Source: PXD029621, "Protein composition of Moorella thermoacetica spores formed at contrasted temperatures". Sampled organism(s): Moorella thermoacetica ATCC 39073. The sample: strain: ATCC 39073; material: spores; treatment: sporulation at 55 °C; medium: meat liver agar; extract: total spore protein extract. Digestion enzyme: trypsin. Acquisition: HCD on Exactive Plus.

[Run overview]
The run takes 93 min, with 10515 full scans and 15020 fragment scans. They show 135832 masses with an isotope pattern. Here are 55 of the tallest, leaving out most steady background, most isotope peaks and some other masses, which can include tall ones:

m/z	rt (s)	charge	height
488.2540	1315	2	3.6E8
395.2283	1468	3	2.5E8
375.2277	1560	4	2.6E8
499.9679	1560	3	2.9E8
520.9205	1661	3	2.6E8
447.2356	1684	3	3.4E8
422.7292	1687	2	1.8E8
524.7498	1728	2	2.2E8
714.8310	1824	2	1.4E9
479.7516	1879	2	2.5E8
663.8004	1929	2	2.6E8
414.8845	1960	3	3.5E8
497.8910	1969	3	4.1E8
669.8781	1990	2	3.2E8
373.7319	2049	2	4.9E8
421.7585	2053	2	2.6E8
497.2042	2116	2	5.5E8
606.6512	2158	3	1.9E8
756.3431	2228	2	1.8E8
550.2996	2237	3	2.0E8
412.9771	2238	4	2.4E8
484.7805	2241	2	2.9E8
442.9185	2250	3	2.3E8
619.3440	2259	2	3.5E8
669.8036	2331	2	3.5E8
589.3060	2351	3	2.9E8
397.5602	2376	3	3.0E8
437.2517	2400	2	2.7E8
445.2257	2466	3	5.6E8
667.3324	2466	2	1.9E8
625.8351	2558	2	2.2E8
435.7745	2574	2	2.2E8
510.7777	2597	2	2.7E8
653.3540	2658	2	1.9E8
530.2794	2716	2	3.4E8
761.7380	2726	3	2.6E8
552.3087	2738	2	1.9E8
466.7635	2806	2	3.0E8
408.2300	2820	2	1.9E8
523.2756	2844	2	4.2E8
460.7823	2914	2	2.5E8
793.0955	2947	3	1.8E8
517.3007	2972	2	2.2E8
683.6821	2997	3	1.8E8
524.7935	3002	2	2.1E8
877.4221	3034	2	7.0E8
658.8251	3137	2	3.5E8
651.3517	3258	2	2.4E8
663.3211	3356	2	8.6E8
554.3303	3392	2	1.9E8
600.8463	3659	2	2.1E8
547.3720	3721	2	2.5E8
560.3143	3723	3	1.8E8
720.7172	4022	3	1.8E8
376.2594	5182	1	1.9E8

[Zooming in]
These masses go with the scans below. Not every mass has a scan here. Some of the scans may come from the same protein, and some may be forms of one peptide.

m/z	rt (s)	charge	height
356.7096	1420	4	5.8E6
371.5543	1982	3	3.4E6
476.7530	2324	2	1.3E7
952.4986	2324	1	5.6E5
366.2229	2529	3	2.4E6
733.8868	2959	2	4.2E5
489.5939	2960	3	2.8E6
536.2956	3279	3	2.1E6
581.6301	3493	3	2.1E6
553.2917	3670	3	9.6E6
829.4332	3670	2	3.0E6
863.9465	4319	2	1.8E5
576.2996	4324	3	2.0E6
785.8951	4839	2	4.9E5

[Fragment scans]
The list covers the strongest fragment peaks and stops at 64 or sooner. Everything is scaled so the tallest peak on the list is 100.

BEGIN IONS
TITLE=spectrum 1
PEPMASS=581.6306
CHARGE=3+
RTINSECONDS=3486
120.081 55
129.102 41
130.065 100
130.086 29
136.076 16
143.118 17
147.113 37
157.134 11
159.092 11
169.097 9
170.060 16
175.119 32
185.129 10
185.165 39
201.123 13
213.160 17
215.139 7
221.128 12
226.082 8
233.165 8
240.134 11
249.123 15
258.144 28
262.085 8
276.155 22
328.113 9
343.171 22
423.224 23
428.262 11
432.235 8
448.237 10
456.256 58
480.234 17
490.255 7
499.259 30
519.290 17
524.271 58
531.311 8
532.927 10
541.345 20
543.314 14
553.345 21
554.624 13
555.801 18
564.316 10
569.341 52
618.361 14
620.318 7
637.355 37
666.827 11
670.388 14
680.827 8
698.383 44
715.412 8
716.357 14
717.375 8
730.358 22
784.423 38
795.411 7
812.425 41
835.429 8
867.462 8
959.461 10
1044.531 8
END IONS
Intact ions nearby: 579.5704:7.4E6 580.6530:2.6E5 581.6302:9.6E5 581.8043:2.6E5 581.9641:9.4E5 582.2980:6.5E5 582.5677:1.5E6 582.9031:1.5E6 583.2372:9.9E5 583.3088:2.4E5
Candidates:
* RGELLENM(+15.99)FITFEK (99%)
Source protein: Methanol:corrinoid methyltransferase (Moth_1209, Q2RJ66)
Annotated peaks:
147.113: y1
276.155: y2
423.224: y3
524.271: y4
637.355: y5
784.423: y6
343.171: b3
456.256: b4
569.341: b5
698.383: b6
812.425: b7
959.461: b8
480.234: b8^2
129.102: y1-H2O
130.086: y1-NH3
258.144: y2-H2O
867.462: y7-CH4SO
428.262: a4
541.345: a5
670.388: a6
215.139: int(IT)
221.128: int(TF-CO)
249.123: int(TF)
262.085: int(NM(+15.99))
120.081: imm F

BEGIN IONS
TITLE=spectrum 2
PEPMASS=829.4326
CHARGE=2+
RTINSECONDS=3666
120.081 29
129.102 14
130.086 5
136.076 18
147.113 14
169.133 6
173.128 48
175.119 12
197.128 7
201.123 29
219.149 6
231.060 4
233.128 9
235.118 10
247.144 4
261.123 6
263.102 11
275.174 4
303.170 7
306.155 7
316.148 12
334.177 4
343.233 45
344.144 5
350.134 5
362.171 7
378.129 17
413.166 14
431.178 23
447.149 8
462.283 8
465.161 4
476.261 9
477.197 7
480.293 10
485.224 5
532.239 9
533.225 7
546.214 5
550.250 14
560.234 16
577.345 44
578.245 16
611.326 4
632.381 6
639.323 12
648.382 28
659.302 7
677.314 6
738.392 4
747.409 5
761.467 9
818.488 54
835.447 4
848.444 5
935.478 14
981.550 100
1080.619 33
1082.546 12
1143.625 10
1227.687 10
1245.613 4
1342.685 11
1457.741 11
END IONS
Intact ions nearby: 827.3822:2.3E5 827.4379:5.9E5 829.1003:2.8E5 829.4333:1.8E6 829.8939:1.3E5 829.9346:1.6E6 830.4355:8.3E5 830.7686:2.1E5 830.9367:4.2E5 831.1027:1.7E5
Candidates:
* SLDDFVYGIAPHPVK (99%)
Source protein: Methanol:corrinoid methyltransferase (Moth_1209, Q2RJ66)
Annotated peaks:
147.113: y1
343.233: y3
480.293: y4
577.345: y5
648.382: y6
761.467: y7
818.488: y8
981.550: y9
1080.619: y10
1227.687: y11
1457.741: y13
201.123: b2
316.148: b3
431.178: b4
578.245: b5
677.314: b6
129.102: y1-H2O
130.086: y1-NH3
462.283: y4-H2O
413.166: b4-H2O
560.234: b5-H2O
659.302: b6-H2O
173.128: a2
550.250: a5
169.133: int(PV-CO)
197.128: int(PV)
219.149: int(FV-CO)
231.060: int(DD)
235.118: int(PH)
247.144: int(FV)
263.102: int(DF)
306.155: int(APH)
334.177: int(YGI)
344.144: int(LDD)
362.171: int(DFV)
378.129: int(DDF)
477.197: int(DDFV)
120.081: imm F
136.076: imm Y

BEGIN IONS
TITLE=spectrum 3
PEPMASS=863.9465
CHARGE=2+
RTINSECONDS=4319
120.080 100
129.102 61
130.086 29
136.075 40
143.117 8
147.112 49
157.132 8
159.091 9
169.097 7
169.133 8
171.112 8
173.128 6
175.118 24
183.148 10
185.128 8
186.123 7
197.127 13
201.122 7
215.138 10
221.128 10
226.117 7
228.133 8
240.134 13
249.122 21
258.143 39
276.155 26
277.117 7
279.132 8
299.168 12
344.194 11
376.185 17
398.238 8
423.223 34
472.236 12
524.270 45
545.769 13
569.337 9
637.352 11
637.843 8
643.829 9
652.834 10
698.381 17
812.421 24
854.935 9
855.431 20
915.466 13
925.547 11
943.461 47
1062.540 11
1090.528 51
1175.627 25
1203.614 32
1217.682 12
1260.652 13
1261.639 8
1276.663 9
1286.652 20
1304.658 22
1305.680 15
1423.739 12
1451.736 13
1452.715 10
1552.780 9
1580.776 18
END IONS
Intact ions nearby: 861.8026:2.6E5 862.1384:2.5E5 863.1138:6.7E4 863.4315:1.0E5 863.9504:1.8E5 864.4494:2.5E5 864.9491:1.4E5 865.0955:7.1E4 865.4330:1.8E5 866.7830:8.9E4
Compared with scan 1, the neutral mass is about 15.99 Da lighter. Recurring here: that scan's b5, b6, b7, y1, y2, y3, y4 and y5. Shifted by that mass, divided by the ion's charge: that scan's b8 to 943.461, b8^2 to 472.236.
Candidates:
* RGELLENMFITFEK (99%)
Source protein: Methanol:corrinoid methyltransferase (Moth_1209, Q2RJ66)
Annotated peaks:
147.112: y1
276.155: y2
423.223: y3
524.270: y4
637.352: y5
915.466: y7
569.337: b5
698.381: b6
812.421: b7
943.461: b8
472.236: b8^2
1090.528: b9
545.769: b9^2
1203.614: b10
1304.658: b11
652.834: b11^2
1451.736: b12
1580.776: b13
129.102: y1-H2O
130.086: y1-NH3
258.143: y2-H2O
1552.780: y13-H2O
1286.652: b11-H2O
643.829: b11-H2O^2
1062.540: a9
1175.627: a10
1276.663: a11
1423.739: a12
854.935: parent-H2O^2
855.431: parent-NH3^2
197.127: int(IT-H2O)
215.138: int(IT)
221.128: int(TF-CO)
249.122: int(TF)
277.117: int(FE)
120.080: imm F

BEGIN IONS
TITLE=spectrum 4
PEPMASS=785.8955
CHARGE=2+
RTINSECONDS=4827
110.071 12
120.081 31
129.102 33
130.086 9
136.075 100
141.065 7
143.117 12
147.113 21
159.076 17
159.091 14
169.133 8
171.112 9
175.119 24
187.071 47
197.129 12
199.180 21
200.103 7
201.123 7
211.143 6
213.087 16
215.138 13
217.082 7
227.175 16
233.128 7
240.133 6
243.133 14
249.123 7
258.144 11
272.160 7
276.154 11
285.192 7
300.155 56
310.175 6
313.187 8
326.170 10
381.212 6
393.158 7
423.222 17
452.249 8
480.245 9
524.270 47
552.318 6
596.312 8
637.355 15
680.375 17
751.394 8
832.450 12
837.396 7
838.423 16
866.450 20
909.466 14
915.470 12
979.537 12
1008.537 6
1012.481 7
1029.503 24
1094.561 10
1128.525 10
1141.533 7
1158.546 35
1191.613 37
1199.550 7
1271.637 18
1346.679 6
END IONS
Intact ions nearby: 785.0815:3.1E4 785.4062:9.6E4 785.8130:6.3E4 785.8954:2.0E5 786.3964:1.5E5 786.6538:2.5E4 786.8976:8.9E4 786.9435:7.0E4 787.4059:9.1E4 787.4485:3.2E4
Relative to scan 3, the neutral mass is about 156.10 Da lighter. Shared peaks include that scan's y1, y2, y3, y4, y5 and y7.
Candidates:
* GELLENMFITFEK (99%)
Source protein: Methanol:corrinoid methyltransferase (Moth_1209, Q2RJ66)
Annotated peaks:
147.113: y1
276.154: y2
423.222: y3
524.270: y4
637.355: y5
915.470: y7
1029.503: y8
1158.546: y9
1271.637: y10
187.071: b2
300.155: b3
129.102: y1-H2O
130.086: y1-NH3
258.144: y2-H2O
1012.481: y8-NH3
159.076: a2
272.160: a3
393.158: int(NMF)
120.081: imm F

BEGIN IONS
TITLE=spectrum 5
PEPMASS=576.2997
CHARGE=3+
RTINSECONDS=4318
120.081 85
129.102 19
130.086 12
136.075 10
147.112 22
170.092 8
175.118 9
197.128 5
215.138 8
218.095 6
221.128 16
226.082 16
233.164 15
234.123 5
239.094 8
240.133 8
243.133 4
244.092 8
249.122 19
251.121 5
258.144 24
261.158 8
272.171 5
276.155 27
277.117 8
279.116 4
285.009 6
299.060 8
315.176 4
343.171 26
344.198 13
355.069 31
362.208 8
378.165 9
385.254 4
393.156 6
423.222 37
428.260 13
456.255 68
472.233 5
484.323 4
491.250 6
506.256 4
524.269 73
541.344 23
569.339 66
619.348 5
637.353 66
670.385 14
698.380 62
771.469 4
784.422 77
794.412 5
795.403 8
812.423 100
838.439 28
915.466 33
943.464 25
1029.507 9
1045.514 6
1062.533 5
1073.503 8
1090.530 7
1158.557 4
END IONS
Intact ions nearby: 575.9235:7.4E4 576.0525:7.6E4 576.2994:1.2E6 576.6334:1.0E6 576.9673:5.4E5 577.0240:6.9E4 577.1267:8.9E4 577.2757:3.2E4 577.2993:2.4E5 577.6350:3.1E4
Same neutral mass as scan 3, at another charge and at about the same time. Recurring here: scan 3's b8^2, b9, y1, y2, y3, y4, y5 and y7.
Candidates:
* RGELLENMFITFEK (99%)
Source protein: Methanol:corrinoid methyltransferase (Moth_1209, Q2RJ66)
Annotated peaks:
147.112: y1
276.155: y2
423.222: y3
524.269: y4
637.353: y5
784.422: y6
915.466: y7
1029.507: y8
343.171: b3
456.255: b4
569.339: b5
698.380: b6
812.423: b7
943.464: b8
472.233: b8^2
1090.530: b9
129.102: y1-H2O
130.086: y1-NH3
258.144: y2-H2O
506.256: y4-H2O
619.348: y5-H2O
794.412: b7-H2O
795.403: b7-NH3
1073.503: b9-NH3
315.176: a3
428.260: a4
541.344: a5
670.385: a6
1062.533: a9
197.128: int(IT-H2O)
215.138: int(IT)
221.128: int(TF-CO)
226.082: int(EN-H2O)
233.164: int(FI-CO)
243.133: int(EL)
244.092: int(EN)
249.122: int(TF)
251.121: int(MF-CO)
261.158: int(FI)
277.117: int(FE)
279.116: int(MF)
344.198: int(FIT-H2O)
362.208: int(FIT)
378.165: int(TFE)
393.156: int(NMF)
491.250: int(ITFE)
120.081: imm F

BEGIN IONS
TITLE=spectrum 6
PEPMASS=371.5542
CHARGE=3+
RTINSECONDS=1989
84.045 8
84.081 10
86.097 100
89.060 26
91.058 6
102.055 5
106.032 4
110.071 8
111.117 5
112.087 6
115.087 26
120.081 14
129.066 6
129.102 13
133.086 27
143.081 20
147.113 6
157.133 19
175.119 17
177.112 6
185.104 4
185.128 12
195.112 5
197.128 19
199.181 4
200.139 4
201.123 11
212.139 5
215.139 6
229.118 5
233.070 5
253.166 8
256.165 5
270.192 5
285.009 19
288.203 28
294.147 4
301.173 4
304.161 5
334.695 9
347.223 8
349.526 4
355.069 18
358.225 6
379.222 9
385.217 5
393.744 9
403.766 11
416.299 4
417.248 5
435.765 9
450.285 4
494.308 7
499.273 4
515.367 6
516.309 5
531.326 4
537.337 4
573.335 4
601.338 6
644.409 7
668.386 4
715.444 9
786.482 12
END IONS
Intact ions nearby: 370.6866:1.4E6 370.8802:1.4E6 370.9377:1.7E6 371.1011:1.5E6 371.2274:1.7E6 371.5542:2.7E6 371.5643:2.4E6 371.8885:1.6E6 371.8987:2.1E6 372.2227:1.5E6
Candidates:
* EILRPPLM(+15.99)K (99%)
Source protein: Methanol:corrinoid methyltransferase (Moth_1209, Q2RJ66)
Annotated peaks:
147.113: y1
294.147: y2
601.338: y5
301.173: y5^2
379.222: y6^2
435.765: y7^2
129.102: y1-H2O
537.337: y5-CH4SO
347.223: y6-CH4SO^2
403.766: y7-CH4SO^2
494.308: b4-H2O
102.055: a1
215.139: a2
84.045: imm E-H2O
84.081: imm K-NH3
86.097: imm L/I
112.087: imm R-NH3
Further peaks fit a co-eluting peptide: AAALAAEVIKR (3+, m/z 371.56): b2 143.081, y1 175.119, y3 416.299, y4 515.367, y5 644.409, y6 715.444, y7 786.482

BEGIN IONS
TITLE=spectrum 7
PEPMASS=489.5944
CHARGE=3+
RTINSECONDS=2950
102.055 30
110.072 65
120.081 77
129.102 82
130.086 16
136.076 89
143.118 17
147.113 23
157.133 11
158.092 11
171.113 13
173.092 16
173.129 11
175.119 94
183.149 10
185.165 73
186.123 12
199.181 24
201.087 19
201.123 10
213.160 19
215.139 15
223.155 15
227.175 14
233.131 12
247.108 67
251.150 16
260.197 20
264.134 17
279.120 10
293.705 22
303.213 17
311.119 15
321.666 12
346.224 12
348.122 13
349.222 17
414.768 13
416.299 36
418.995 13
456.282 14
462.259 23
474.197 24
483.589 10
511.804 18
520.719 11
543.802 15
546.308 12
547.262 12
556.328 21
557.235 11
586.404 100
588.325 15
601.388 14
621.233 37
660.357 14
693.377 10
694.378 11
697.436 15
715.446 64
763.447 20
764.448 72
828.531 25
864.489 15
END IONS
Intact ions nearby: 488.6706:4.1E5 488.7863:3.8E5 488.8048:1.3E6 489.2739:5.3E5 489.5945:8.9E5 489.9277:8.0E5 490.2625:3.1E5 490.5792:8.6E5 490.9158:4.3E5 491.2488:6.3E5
Candidates:
* QYAEM(+15.99)IEGILKR (99%)
Source protein: Methanol:corrinoid methyltransferase (Moth_1209, Q2RJ66)
Annotated peaks:
175.119: y1
303.213: y2
416.299: y3
586.404: y5
293.705: y5^2
715.446: y6
828.531: y7
414.768: y7^2
588.325: y10^2
158.092: y1-NH3
697.436: y6-H2O
349.222: y6-H2O^2
543.802: y9-H2O^2
556.328: y10-CH4SO^2
474.197: b4-H2O
621.233: b5-H2O
264.134: a2
483.589: parent-H2O^3
348.122: int(AEM(+15.99))
102.055: imm E
136.076: imm Y

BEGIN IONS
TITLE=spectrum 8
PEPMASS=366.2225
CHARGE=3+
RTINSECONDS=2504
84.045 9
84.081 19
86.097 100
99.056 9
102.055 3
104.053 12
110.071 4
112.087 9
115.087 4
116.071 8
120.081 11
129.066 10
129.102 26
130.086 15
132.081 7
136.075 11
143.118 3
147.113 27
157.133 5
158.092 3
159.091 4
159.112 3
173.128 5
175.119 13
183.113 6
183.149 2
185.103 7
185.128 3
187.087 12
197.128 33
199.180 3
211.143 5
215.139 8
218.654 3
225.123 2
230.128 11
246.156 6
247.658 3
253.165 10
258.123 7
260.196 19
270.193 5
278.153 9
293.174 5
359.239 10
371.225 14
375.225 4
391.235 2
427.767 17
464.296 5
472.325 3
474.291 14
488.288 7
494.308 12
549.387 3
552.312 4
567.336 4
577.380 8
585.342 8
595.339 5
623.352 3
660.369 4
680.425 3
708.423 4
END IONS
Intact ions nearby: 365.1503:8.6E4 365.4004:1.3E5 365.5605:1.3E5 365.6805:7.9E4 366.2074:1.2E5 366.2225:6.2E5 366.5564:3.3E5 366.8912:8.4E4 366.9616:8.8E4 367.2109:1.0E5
Against scan 6, the neutral mass is about 16.00 Da lighter. Shared peaks include that scan's y1. Shifted by that mass, divided by the ion's charge: scan 6's y2 to 278.153, y5 to 585.342, y5^2 to 293.174, y6^2 to 371.225, y7^2 to 427.767.
Candidates:
* EILRPPLMK (99%)
Source protein: Methanol:corrinoid methyltransferase (Moth_1209, Q2RJ66)
Annotated peaks:
147.113: y1
278.153: y2
391.235: y3
488.288: y4
585.342: y5
293.174: y5^2
371.225: y6^2
427.767: y7^2
129.102: y1-H2O
130.086: y1-NH3
225.123: b2-H2O
494.308: b4-H2O
247.658: b4-H2O^2
102.055: a1
215.139: a2
464.296: int(LRPP)
84.045: imm E-H2O
84.081: imm K-NH3
86.097: imm L/I
104.053: imm M
112.087: imm R-NH3

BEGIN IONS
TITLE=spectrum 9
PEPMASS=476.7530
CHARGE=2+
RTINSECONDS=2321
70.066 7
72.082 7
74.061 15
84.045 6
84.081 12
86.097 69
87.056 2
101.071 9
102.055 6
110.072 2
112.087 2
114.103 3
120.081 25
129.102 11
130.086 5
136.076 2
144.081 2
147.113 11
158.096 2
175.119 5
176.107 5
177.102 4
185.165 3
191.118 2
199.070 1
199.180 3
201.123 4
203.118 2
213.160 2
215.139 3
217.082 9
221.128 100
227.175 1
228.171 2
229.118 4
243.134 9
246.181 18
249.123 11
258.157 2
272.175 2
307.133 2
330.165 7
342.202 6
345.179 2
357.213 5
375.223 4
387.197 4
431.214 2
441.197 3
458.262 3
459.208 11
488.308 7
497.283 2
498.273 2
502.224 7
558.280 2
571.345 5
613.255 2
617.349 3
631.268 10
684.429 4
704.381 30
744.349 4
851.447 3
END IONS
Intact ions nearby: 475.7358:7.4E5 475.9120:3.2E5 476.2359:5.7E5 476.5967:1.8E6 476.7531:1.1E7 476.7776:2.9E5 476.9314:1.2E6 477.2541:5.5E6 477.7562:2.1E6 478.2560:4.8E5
Candidates:
* TFSELEVK (99%)
Source protein: Methanol:corrinoid methyltransferase (Moth_1209, Q2RJ66)
Annotated peaks:
147.113: y1
246.181: y2
375.223: y3
488.308: y4
617.349: y5
704.381: y6
851.447: y7
249.123: b2
129.102: y1-H2O
130.086: y1-NH3
228.171: y2-H2O
357.213: y3-H2O
74.061: a1
221.128: a2
199.070: int(SE-H2O)
201.123: int(EV-CO)
215.139: int(EL-CO)
217.082: int(SE)
229.118: int(EV)
243.134: int(EL)
330.165: int(SEL)
342.202: int(LEV)
459.208: int(SELE)
72.082: imm V
84.045: imm E-H2O
84.081: imm K-NH3
86.097: imm L/I
102.055: imm E
120.081: imm F

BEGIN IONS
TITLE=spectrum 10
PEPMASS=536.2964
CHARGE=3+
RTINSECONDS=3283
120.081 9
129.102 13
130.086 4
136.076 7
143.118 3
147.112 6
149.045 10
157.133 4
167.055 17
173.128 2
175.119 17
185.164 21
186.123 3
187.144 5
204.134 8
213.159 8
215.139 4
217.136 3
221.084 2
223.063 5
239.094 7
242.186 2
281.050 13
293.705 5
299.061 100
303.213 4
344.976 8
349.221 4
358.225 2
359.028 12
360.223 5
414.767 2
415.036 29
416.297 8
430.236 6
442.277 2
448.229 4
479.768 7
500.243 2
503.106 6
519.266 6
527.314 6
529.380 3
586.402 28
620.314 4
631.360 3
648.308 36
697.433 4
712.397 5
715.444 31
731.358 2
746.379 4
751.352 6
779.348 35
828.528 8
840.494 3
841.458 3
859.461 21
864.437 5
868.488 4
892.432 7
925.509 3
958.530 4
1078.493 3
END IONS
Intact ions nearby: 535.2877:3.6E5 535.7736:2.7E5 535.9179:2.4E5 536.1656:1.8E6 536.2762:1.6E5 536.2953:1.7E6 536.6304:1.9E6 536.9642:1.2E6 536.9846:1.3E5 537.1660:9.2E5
Relative to scan 7, the neutral mass is about 140.11 Da heavier. The peaks in common include that scan's y1, y2, y3, y5, y5^2, y6, y7 and y7^2.
Candidates:
* RQYAEMIEGILKR (99%)
Source protein: Methanol:corrinoid methyltransferase (Moth_1209, Q2RJ66)
Annotated peaks:
175.119: y1
303.213: y2
416.297: y3
529.380: y4
586.402: y5
293.705: y5^2
715.444: y6
358.225: y6^2
828.528: y7
414.767: y7^2
448.229: b3
519.266: b4
648.308: b5
779.348: b6
892.432: b7
1078.493: b9
697.433: y6-H2O
349.221: y6-H2O^2
620.314: a5
751.352: a6
864.437: a7
136.076: imm Y

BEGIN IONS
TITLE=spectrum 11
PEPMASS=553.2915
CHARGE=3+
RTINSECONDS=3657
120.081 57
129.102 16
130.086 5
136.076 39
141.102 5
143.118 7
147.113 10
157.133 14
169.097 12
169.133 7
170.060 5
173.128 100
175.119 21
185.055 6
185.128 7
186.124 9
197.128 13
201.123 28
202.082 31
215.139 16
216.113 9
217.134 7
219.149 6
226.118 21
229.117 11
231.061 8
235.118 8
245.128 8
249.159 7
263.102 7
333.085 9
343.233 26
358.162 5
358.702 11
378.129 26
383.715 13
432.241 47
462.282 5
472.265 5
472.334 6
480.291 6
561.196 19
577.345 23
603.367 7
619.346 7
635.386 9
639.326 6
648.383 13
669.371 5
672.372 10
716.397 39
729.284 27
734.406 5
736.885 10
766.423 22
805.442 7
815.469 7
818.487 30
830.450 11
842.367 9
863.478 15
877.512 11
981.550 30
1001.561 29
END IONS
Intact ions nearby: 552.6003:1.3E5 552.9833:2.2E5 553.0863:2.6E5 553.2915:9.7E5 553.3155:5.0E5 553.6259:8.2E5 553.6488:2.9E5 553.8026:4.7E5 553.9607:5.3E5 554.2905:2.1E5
The same neutral mass as scan 2, at another charge and at about the same time. The peaks in common include that scan's b2, y1, y3, y4, y5, y6, y8 and y9.
Candidates:
* SLDDFVYGIAPHPVK (99%)
Source protein: Methanol:corrinoid methyltransferase (Moth_1209, Q2RJ66)
Annotated peaks:
147.113: y1
343.233: y3
480.291: y4
577.345: y5
648.383: y6
818.487: y8
981.550: y9
201.123: b2
129.102: y1-H2O
130.086: y1-NH3
462.282: y4-H2O
173.128: a2
378.129: int(DDF)
120.081: imm F
136.076: imm Y

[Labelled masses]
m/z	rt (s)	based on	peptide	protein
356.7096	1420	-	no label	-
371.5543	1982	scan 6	EILRPPLM(+15.99)K	Methanol:corrinoid methyltransferase (Q2RJ66)
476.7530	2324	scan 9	TFSELEVK	Methanol:corrinoid methyltransferase (Q2RJ66)
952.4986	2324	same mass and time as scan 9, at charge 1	TFSELEVK	Methanol:corrinoid methyltransferase (Q2RJ66)
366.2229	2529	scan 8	EILRPPLMK	Methanol:corrinoid methyltransferase (Q2RJ66)
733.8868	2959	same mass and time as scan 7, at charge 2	QYAEM(+15.99)IEGILKR	Methanol:corrinoid methyltransferase (Q2RJ66)
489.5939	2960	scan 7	QYAEM(+15.99)IEGILKR	Methanol:corrinoid methyltransferase (Q2RJ66)
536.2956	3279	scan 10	RQYAEMIEGILKR	Methanol:corrinoid methyltransferase (Q2RJ66)
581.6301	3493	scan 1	RGELLENM(+15.99)FITFEK	Methanol:corrinoid methyltransferase (Q2RJ66)
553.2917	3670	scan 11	SLDDFVYGIAPHPVK	Methanol:corrinoid methyltransferase (Q2RJ66)
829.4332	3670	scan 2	SLDDFVYGIAPHPVK	Methanol:corrinoid methyltransferase (Q2RJ66)
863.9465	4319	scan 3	RGELLENMFITFEK	Methanol:corrinoid methyltransferase (Q2RJ66)
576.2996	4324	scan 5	RGELLENMFITFEK	Methanol:corrinoid methyltransferase (Q2RJ66)
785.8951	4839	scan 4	GELLENMFITFEK	Methanol:corrinoid methyltransferase (Q2RJ66)

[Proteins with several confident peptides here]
- Scans 1, 2, 3, 4, 5, 6, 7, 8, 9, 10 and 11: 7 peptides of Methanol:corrinoid methyltransferase (Moth_1209, Q2RJ66). These scans cover residues 8-30, 65-77 and 136-158 of its 476 residues.